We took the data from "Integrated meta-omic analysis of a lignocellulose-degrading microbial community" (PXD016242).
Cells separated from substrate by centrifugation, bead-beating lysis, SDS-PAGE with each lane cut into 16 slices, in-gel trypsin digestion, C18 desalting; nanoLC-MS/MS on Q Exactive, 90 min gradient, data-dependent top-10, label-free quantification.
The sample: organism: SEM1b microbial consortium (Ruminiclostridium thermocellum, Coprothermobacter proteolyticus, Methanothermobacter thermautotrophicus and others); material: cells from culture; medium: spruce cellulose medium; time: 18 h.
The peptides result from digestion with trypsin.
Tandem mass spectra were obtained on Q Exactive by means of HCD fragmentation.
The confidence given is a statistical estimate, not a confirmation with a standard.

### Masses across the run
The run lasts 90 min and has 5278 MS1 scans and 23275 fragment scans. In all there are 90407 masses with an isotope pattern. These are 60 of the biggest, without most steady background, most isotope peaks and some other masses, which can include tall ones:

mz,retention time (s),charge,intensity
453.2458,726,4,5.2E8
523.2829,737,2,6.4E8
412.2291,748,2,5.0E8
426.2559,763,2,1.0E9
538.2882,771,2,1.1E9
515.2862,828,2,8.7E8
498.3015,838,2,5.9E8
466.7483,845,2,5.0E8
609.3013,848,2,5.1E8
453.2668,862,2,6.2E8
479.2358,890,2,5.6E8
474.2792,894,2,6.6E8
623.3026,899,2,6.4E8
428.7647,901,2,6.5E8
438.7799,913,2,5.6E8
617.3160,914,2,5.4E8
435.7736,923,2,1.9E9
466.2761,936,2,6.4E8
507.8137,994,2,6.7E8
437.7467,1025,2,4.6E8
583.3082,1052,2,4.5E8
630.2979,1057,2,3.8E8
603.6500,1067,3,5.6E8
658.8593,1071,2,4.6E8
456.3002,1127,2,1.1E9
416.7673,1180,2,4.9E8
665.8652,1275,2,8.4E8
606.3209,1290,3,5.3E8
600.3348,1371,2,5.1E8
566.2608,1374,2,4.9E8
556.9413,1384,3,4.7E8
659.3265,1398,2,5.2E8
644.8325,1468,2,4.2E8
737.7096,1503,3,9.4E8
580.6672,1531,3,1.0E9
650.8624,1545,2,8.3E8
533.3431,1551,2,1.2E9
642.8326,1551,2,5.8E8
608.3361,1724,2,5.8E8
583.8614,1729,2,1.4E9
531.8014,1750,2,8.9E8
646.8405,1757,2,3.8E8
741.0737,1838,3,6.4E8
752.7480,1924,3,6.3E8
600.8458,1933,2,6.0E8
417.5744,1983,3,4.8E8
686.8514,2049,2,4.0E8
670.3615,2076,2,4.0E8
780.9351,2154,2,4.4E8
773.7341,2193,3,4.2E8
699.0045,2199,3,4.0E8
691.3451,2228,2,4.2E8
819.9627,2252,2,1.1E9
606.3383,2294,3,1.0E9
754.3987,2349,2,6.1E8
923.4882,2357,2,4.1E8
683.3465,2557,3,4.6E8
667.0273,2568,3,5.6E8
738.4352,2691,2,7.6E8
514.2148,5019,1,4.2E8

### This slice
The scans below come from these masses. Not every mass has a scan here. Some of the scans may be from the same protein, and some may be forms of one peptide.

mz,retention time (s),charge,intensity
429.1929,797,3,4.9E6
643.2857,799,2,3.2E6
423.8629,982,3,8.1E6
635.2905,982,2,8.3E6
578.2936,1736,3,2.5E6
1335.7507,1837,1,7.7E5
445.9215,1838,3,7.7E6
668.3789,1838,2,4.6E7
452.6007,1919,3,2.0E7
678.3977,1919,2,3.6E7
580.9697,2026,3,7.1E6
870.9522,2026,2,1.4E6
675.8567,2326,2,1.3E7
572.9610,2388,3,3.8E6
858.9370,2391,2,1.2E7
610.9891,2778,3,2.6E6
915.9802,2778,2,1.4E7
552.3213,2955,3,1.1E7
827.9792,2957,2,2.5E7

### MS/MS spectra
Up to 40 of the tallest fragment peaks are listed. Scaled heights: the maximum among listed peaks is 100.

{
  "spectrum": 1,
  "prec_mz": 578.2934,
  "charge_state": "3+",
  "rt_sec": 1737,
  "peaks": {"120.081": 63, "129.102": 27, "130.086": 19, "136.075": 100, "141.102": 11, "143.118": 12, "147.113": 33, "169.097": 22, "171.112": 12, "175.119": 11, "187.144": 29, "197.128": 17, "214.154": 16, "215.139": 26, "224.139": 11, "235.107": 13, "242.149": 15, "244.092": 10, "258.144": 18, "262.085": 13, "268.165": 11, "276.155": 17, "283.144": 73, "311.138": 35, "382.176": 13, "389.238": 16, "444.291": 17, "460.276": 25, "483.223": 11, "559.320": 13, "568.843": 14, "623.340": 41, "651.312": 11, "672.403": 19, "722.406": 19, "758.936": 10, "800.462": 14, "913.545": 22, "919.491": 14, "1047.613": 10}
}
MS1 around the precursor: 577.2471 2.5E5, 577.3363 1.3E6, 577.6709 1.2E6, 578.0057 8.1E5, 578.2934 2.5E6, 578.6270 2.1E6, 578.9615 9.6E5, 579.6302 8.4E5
Peptide candidates:
#1 YFATPAVNM(+15.99)VYALEK, probability 99%
Protein: Alanine--glyoxylate aminotransferase 1 (COPRO5265_1352, B5Y5X4, Coprothermobacter proteolyticus)
Peak labels: 120.081 = imm F; 129.102 = y1-H2O; 130.086 = y1-NH3; 136.075 = imm Y; 141.102 = int. PA-CO; 143.118 = int. AV-CO; 147.113 = y1; 169.097 = int. PA; 171.112 = int. AV; 235.107 = int. YA; 258.144 = y2-H2O; 262.085 = int. NM(+15.99); 268.165 = int. PAV; 276.155 = y2; 283.144 = a2; 311.138 = b2; 382.176 = b3; 389.238 = y3; 460.276 = y4; 483.223 = b4; 623.340 = y5; 651.312 = b6; 722.406 = y6; 919.491 = y8-CH4SO

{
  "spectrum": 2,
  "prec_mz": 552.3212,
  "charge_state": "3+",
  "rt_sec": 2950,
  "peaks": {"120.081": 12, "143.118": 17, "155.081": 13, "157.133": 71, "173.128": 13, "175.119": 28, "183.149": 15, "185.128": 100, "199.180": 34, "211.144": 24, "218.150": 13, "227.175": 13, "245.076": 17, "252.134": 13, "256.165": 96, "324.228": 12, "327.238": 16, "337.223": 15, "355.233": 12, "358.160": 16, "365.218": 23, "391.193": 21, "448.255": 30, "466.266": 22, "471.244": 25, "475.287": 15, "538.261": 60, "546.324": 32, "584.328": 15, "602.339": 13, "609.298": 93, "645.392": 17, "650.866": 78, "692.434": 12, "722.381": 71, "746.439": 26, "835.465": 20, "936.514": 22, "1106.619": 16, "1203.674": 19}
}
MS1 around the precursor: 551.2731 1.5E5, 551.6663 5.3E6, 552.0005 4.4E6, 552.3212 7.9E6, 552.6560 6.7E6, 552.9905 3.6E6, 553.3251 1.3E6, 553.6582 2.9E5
Peptide candidates:
#1 ALAVPPGLTLLAFSER, probability 99%
Protein: Alanine--glyoxylate aminotransferase 1 (COPRO5265_1352, B5Y5X4, Coprothermobacter proteolyticus)
Peak labels: 120.081 = imm F; 155.081 = int. PG; 157.133 = a2; 175.119 = y1; 185.128 = b2; 252.134 = int. PPG; 256.165 = b3; 327.238 = a4; 337.223 = b4-H2O; 355.233 = b4; 365.218 = int. AVPP; 391.193 = y3; 466.266 = int. PPGLT; 538.261 = y4; 546.324 = precursor-H2O^3; 602.339 = y11^2; 609.298 = y5; 650.866 = y12^2; 722.381 = y6; 835.465 = y7; 936.514 = y8; 1106.619 = y10; 1203.674 = y11
Another precursor seems to contribute: LIDEIPIITVAASVAK, charge 3, m/z 551.67; its peaks: 218.150 = y2; 227.175 = b2; 471.244 = b4; 475.287 = y5; 584.328 = b5; 645.392 = y7; 746.439 = y8

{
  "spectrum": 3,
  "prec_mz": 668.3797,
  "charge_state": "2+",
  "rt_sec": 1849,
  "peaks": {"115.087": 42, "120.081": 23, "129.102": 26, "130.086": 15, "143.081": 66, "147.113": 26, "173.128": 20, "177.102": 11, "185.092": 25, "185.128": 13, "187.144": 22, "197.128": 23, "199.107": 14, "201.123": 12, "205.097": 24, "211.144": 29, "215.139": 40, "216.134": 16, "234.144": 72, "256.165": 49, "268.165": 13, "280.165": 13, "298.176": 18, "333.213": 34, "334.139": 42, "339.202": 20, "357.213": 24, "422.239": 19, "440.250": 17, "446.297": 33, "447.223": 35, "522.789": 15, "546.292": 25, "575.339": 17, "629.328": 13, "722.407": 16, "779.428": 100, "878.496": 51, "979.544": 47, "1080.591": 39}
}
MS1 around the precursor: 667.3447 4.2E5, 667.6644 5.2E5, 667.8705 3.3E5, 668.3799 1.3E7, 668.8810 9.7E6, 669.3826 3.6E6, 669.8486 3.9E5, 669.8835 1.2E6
Peptide candidates:
#1 AALTTVGFELVSK, probability 99%
Protein: Alanine--glyoxylate aminotransferase 1 (COPRO5265_1352, B5Y5X4, Coprothermobacter proteolyticus)
Peak labels: 115.087 = a2; 120.081 = imm F; 129.102 = y1-H2O; 130.086 = y1-NH3; 143.081 = b2; 147.113 = y1; 173.128 = int. TV-CO; 177.102 = int. GF-CO; 185.128 = int. AL; 187.144 = int. LT-CO; 197.128 = int. LT-H2O; 201.123 = int. TV; 205.097 = int. GF; 215.139 = int. LT; 216.134 = y2-H2O; 234.144 = y2; 256.165 = b3; 333.213 = y3; 334.139 = int. GFE; 339.202 = b4-H2O; 357.213 = b4; 440.250 = b5-H2O; 446.297 = y4; 447.223 = int. GFEL; 575.339 = y5; 722.407 = y6; 779.428 = y7; 878.496 = y8; 979.544 = y9; 1080.591 = y10

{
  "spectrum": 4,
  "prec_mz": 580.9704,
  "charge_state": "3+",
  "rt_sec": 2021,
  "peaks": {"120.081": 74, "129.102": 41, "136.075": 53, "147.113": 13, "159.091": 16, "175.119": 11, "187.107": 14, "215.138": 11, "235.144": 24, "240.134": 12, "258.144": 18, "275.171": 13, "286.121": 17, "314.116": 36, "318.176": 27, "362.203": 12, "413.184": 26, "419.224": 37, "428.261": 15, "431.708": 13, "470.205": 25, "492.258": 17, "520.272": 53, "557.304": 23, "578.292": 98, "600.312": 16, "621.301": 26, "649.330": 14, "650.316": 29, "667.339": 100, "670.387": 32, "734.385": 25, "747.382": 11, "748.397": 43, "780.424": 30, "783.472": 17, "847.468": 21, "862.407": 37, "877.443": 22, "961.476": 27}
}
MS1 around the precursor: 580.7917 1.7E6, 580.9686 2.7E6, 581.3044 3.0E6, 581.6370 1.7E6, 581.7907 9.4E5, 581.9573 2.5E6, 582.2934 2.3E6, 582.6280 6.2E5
Peptide candidates:
#1 FDKWGIDVIFTGSQK, probability 99%
Protein: Alanine--glyoxylate aminotransferase 1 (COPRO5265_1352, B5Y5X4, Coprothermobacter proteolyticus)
Peak labels: 120.081 = imm F; 129.102 = y1-H2O; 147.113 = y1; 159.091 = imm W; 258.144 = y2-NH3; 275.171 = y2; 362.203 = y3; 419.224 = y4; 431.708 = b7^2; 520.272 = y5; 649.330 = y6-H2O; 650.316 = y6-NH3; 667.339 = y6; 747.382 = b6; 780.424 = y7; 862.407 = b7; 961.476 = b8
Another precursor seems to contribute: VYDTGM(+15.99)ITILEIM(+15.99)GR, charge 3, m/z 581.96; its peaks: 175.119 = y1; 492.258 = y4; 621.301 = y5; 734.385 = y6; 847.468 = y7

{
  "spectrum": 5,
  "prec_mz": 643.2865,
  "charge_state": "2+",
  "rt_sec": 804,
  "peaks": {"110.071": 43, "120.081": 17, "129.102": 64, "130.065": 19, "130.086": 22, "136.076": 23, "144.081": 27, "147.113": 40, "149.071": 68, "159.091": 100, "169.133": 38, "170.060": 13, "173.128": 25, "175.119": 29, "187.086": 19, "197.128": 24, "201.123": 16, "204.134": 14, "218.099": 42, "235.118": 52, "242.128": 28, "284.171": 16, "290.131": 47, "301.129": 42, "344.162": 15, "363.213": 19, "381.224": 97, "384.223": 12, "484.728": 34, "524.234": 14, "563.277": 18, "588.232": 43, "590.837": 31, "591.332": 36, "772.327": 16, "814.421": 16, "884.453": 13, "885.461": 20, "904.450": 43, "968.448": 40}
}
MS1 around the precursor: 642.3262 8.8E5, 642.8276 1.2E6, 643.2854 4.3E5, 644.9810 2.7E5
Peptide candidates:
#1 WMPVM(+15.99)EDPHK, probability 99%
Protein: Alanine--glyoxylate aminotransferase 1 (COPRO5265_1352, B5Y5X4, Coprothermobacter proteolyticus)
Peak labels: 110.071 = imm H; 129.102 = y1-H2O; 130.086 = y1-NH3; 147.113 = y1; 159.091 = imm W; 284.171 = y2; 290.131 = a2; 344.162 = int. PVM(+15.99); 363.213 = y3-H2O; 381.224 = y3; 484.728 = y8^2; 588.232 = int. PVM(+15.99)ED; 772.327 = y6; 904.450 = y8-CH4SO; 968.448 = y8

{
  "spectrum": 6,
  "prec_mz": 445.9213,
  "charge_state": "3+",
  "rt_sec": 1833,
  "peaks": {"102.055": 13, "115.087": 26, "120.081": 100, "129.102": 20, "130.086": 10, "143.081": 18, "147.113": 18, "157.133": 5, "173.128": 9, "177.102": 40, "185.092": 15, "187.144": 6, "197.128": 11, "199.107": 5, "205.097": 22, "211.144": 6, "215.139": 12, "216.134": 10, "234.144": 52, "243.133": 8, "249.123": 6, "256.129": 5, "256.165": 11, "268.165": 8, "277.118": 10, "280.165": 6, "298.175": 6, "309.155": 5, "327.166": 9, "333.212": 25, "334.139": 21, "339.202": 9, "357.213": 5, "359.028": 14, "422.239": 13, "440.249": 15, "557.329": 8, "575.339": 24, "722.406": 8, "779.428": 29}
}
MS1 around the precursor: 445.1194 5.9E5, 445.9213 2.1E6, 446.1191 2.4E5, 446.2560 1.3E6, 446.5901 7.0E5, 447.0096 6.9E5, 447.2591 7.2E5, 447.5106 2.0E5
Same neutral mass as scan 3, in a different charge state and at about the same time. Recurring here: that scan's b3, b4, y1, y2, y3, y5, y6 and y7.
Peptide candidates:
#1 AALTTVGFELVSK, probability 99%
Protein: Alanine--glyoxylate aminotransferase 1 (COPRO5265_1352, B5Y5X4, Coprothermobacter proteolyticus)
Peak labels: 102.055 = imm E; 115.087 = a2; 120.081 = imm F; 129.102 = y1-H2O; 130.086 = y1-NH3; 143.081 = b2; 147.113 = y1; 177.102 = int. GF-CO; 205.097 = int. GF; 215.139 = y4-NH3^2; 216.134 = y2-H2O; 234.144 = y2; 243.133 = int. EL; 249.123 = int. FE-CO; 256.165 = b3; 277.118 = int. FE; 333.212 = y3; 334.139 = int. GFE; 339.202 = b4-H2O; 357.213 = b4; 422.239 = y12^3; 440.249 = precursor-NH3^3; 557.329 = b6; 575.339 = y5; 722.406 = y6; 779.428 = y7

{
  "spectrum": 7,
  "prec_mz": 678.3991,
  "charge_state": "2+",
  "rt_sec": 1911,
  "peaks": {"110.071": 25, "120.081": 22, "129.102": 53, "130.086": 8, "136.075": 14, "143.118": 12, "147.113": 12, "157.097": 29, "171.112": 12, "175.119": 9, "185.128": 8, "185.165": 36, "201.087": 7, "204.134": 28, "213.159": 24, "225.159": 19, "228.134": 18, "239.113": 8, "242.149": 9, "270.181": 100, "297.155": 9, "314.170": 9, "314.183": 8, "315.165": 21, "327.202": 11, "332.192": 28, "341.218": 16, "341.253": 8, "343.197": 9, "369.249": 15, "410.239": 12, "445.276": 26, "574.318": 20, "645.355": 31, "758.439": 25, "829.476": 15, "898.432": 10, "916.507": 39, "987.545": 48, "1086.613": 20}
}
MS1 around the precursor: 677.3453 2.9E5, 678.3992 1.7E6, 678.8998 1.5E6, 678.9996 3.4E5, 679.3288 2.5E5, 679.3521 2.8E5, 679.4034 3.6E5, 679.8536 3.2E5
Peptide candidates:
#1 GVIVASALAELQGK, probability 99%
Protein: Alanine--glyoxylate aminotransferase 1 (COPRO5265_1352, B5Y5X4, Coprothermobacter proteolyticus)
Peak labels: 129.102 = a2; 130.086 = y1-NH3; 143.118 = int. VA-CO; 147.113 = y1; 157.097 = b2; 171.112 = int. VA; 185.128 = int. AL; 185.165 = int. VI-CO; 201.087 = int. AE; 204.134 = y2; 213.159 = int. VI; 242.149 = int. LQ; 270.181 = b3; 314.170 = int. LAE; 314.183 = y3-H2O; 315.165 = y3-NH3; 332.192 = y3; 341.253 = a4; 343.197 = int. ASAL; 369.249 = b4; 445.276 = y4; 574.318 = y5; 645.355 = y6; 758.439 = y7; 829.476 = y8; 916.507 = y9; 987.545 = y10; 1086.613 = y11

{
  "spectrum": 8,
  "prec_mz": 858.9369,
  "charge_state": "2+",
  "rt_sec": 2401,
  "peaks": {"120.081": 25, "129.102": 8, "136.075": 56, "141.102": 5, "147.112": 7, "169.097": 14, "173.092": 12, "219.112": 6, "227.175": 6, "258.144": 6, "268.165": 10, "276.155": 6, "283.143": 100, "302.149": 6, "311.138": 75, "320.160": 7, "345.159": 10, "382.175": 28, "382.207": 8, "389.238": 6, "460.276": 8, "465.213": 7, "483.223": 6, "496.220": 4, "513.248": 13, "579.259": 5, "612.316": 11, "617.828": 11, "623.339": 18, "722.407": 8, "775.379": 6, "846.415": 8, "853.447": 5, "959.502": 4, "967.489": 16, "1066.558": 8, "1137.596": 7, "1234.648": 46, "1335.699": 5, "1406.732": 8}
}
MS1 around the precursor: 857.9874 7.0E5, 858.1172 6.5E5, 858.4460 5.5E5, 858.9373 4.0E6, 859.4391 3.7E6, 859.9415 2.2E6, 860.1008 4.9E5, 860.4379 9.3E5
Compared with scan 1, this peptide measures about 16.00 Da lighter. The peaks in common include scan 1's b3, b4, y1, y2, y3, y4, y5 and y6.
Peptide candidates:
#1 YFATPAVNMVYALEK, probability 99%
Protein: Alanine--glyoxylate aminotransferase 1 (COPRO5265_1352, B5Y5X4, Coprothermobacter proteolyticus)
Peak labels: 120.081 = imm F; 129.102 = y1-H2O; 136.075 = imm Y; 141.102 = int. PA-CO; 147.112 = y1; 169.097 = int. PA; 173.092 = int. AT; 219.112 = int. FA; 258.144 = y2-H2O; 268.165 = int. PAV; 276.155 = y2; 283.143 = a2; 302.149 = int. FAT-H2O; 311.138 = b2; 320.160 = int. FAT; 345.159 = int. VNM; 382.175 = b3; 382.207 = int. PAVN; 389.238 = y3; 460.276 = y4; 465.213 = b4-H2O; 483.223 = b4; 513.248 = int. PAVNM; 612.316 = int. PAVNMV; 617.828 = y11^2; 623.339 = y5; 722.407 = y6; 846.415 = b8-H2O; 853.447 = y7; 967.489 = y8; 1066.558 = y9; 1137.596 = y10; 1234.648 = y11; 1335.699 = y12; 1406.732 = y13

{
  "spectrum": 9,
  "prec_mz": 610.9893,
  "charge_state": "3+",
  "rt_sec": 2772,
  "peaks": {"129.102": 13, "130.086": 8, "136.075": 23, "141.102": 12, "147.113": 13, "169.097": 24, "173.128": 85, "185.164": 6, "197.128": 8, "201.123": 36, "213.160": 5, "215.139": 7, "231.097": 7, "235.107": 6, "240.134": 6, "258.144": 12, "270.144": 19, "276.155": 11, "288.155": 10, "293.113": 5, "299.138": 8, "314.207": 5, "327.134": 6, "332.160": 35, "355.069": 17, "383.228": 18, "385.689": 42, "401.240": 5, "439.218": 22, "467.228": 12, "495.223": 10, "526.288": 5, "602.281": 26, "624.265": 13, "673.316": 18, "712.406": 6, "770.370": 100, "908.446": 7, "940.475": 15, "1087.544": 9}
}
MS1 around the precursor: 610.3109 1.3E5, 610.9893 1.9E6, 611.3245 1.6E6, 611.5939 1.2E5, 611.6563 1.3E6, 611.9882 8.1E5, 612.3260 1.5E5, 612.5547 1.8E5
Peptide candidates:
#1 SLSIITEFGLPAYYEK, probability 99%
Protein: Alanine--glyoxylate aminotransferase 1 (COPRO5265_1352, B5Y5X4, Coprothermobacter proteolyticus)
Peak labels: 129.102 = y1-H2O; 130.086 = y1-NH3; 136.075 = imm Y; 141.102 = int. PA-CO; 147.113 = y1; 169.097 = int. PA; 173.128 = a2; 197.128 = int. IT-H2O; 201.123 = b2; 215.139 = int. IT; 231.097 = int. TE; 235.107 = int. AY; 258.144 = y2-H2O; 270.144 = b3-H2O; 276.155 = y2; 288.155 = b3; 293.113 = int. YE; 299.138 = int. YY-CO; 314.207 = int. LSI; 327.134 = int. YY; 332.160 = int. PAY; 383.228 = b4-H2O; 385.689 = y6^2; 401.240 = b4; 439.218 = y3; 495.223 = int. PAYY; 602.281 = y4; 624.265 = int. PAYYE; 673.316 = y5; 770.370 = y6; 940.475 = y8; 1087.544 = y9

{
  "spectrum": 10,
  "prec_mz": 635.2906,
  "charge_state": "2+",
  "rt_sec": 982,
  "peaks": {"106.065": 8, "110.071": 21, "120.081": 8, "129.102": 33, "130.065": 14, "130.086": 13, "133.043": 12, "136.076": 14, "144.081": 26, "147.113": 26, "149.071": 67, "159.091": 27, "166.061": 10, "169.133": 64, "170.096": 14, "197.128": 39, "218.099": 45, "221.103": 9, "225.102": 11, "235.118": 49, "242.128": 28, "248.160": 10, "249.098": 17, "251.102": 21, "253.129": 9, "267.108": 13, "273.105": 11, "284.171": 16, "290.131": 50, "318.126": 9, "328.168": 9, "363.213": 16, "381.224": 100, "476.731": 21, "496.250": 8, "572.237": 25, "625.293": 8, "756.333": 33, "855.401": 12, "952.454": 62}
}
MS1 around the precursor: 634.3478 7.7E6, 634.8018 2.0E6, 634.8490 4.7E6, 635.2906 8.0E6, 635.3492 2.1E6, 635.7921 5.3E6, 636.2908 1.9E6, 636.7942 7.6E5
Compared with scan 5, the neutral mass is about 15.99 Da lighter. The peaks in common include scan 5's y1, y2 and y3. Moved by the same mass, divided by the ion's charge: scan 5's y6 to 756.333, y8 to 952.454, y8^2 to 476.731.
Peptide candidates:
#1 WMPVMEDPHK, probability 99%
Protein: Alanine--glyoxylate aminotransferase 1 (COPRO5265_1352, B5Y5X4, Coprothermobacter proteolyticus)
Peak labels: 110.071 = imm H; 129.102 = y1-H2O; 130.086 = y1-NH3; 147.113 = y1; 159.091 = imm W; 169.133 = int. PV-CO; 197.128 = int. PV; 235.118 = int. PH; 284.171 = y2; 290.131 = a2; 318.126 = b2; 328.168 = int. MPV; 363.213 = y3-H2O; 381.224 = y3; 476.731 = y8^2; 496.250 = y4; 572.237 = int. PVMED; 625.293 = y5; 756.333 = y6; 855.401 = y7; 952.454 = y8

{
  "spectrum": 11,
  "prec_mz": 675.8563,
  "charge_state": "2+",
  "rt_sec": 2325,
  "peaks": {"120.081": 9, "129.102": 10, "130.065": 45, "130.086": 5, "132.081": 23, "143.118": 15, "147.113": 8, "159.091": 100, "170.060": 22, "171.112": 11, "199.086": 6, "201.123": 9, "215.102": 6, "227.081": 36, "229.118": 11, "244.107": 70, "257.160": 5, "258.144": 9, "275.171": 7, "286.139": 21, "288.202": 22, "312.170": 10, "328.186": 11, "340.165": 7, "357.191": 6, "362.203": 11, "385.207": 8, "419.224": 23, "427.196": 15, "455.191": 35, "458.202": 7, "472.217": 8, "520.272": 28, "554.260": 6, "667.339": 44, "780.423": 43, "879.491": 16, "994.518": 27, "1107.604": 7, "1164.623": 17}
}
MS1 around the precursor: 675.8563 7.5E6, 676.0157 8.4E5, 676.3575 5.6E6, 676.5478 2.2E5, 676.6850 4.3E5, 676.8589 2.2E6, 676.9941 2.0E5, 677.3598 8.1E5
Against scan 4, this peptide measures about 390.19 Da lighter. Recurring here: that scan's y1, y2, y3, y4, y5, y6 and y7. Moved by the same mass: that scan's b6 to 357.191 (b3 here), b7 to 472.217 (b4 here).
Peptide candidates:
#1 WGIDVIFTGSQK, probability 99%
Protein: Alanine--glyoxylate aminotransferase 1 (COPRO5265_1352, B5Y5X4, Coprothermobacter proteolyticus)
Peak labels: 120.081 = imm F; 129.102 = y1-H2O; 130.086 = y1-NH3; 143.118 = int. GI-CO; 147.113 = y1; 159.091 = imm W; 171.112 = int. GI; 201.123 = int. ID-CO; 215.102 = int. DV; 229.118 = int. ID; 244.107 = b2; 257.160 = y2-H2O; 258.144 = y2-NH3; 275.171 = y2; 286.139 = int. GID; 328.186 = int. IDV; 357.191 = b3; 362.203 = y3; 385.207 = int. GIDV; 419.224 = y4; 472.217 = b4; 520.272 = y5; 667.339 = y6; 780.423 = y7; 879.491 = y8; 994.518 = y9; 1107.604 = y10; 1164.623 = y11

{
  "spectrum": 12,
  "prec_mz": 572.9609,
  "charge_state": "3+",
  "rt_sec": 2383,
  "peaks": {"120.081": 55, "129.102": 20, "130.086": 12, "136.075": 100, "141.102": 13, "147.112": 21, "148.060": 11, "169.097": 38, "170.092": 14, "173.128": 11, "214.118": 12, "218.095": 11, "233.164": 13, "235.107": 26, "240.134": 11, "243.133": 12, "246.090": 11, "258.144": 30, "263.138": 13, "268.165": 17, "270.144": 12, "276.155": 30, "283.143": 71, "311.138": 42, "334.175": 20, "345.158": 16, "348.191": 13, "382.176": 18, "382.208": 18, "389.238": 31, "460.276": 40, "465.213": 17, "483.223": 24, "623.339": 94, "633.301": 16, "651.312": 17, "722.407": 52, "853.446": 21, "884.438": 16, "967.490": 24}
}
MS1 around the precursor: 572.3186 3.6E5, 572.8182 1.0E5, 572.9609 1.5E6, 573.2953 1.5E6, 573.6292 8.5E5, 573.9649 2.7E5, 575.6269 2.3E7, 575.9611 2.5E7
Same neutral mass as scan 8, in a different charge state and at about the same time. Shared peaks include that scan's y1, y2, y3, y4, y5, y6, y7 and y8.
Peptide candidates:
#1 YFATPAVNMVYALEK, probability 99%
Protein: Alanine--glyoxylate aminotransferase 1 (COPRO5265_1352, B5Y5X4, Coprothermobacter proteolyticus)
Peak labels: 120.081 = imm F; 129.102 = y1-H2O; 130.086 = y1-NH3; 136.075 = imm Y; 141.102 = int. PA-CO; 147.112 = y1; 169.097 = int. PA; 214.118 = int. VN; 218.095 = int. NM-CO; 235.107 = int. YA; 243.133 = int. LE; 246.090 = int. NM; 258.144 = y2-H2O; 263.138 = int. VY; 268.165 = int. PAV; 270.144 = int. ATP; 276.155 = y2; 283.143 = a2; 311.138 = b2; 334.175 = int. VYA; 345.158 = int. VNM; 348.191 = int. YAL; 382.176 = b3; 382.208 = int. PAVN; 389.238 = y3; 460.276 = y4; 465.213 = b4-H2O; 483.223 = b4; 623.339 = y5; 633.301 = b6-H2O; 651.312 = b6; 722.407 = y6; 853.446 = y7; 967.490 = y8

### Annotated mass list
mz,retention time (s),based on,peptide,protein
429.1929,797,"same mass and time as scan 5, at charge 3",WMPVM(+15.99)EDPHK,Alanine--glyoxylate aminotransferase 1 (B5Y5X4)
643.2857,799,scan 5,WMPVM(+15.99)EDPHK,Alanine--glyoxylate aminotransferase 1 (B5Y5X4)
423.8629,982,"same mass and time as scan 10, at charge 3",WMPVMEDPHK,Alanine--glyoxylate aminotransferase 1 (B5Y5X4)
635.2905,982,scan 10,WMPVMEDPHK,Alanine--glyoxylate aminotransferase 1 (B5Y5X4)
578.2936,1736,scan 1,YFATPAVNM(+15.99)VYALEK,Alanine--glyoxylate aminotransferase 1 (B5Y5X4)
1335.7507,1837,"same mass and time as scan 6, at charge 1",AALTTVGFELVSK,Alanine--glyoxylate aminotransferase 1 (B5Y5X4)
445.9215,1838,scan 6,AALTTVGFELVSK,Alanine--glyoxylate aminotransferase 1 (B5Y5X4)
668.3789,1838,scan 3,AALTTVGFELVSK,Alanine--glyoxylate aminotransferase 1 (B5Y5X4)
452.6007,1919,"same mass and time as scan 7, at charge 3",GVIVASALAELQGK,Alanine--glyoxylate aminotransferase 1 (B5Y5X4)
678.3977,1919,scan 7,GVIVASALAELQGK,Alanine--glyoxylate aminotransferase 1 (B5Y5X4)
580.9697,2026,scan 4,FDKWGIDVIFTGSQK,Alanine--glyoxylate aminotransferase 1 (B5Y5X4)
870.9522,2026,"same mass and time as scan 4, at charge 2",FDKWGIDVIFTGSQK,Alanine--glyoxylate aminotransferase 1 (B5Y5X4)
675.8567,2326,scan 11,WGIDVIFTGSQK,Alanine--glyoxylate aminotransferase 1 (B5Y5X4)
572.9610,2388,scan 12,YFATPAVNMVYALEK,Alanine--glyoxylate aminotransferase 1 (B5Y5X4)
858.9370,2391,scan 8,YFATPAVNMVYALEK,Alanine--glyoxylate aminotransferase 1 (B5Y5X4)
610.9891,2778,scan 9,SLSIITEFGLPAYYEK,Alanine--glyoxylate aminotransferase 1 (B5Y5X4)
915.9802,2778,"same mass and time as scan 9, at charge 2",SLSIITEFGLPAYYEK,Alanine--glyoxylate aminotransferase 1 (B5Y5X4)
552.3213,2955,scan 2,ALAVPPGLTLLAFSER,Alanine--glyoxylate aminotransferase 1 (B5Y5X4)
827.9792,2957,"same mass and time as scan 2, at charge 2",ALAVPPGLTLLAFSER,Alanine--glyoxylate aminotransferase 1 (B5Y5X4)

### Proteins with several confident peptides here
- Scans 1, 2, 3, 4, 5, 6, 7, 8, 9, 10, 11 and 12: 8 peptides of Alanine--glyoxylate aminotransferase 1 (COPRO5265_1352, B5Y5X4, Coprothermobacter proteolyticus). These scans cover residues 177-207, 228-268, 278-290 and 318-331 of its 376 residues.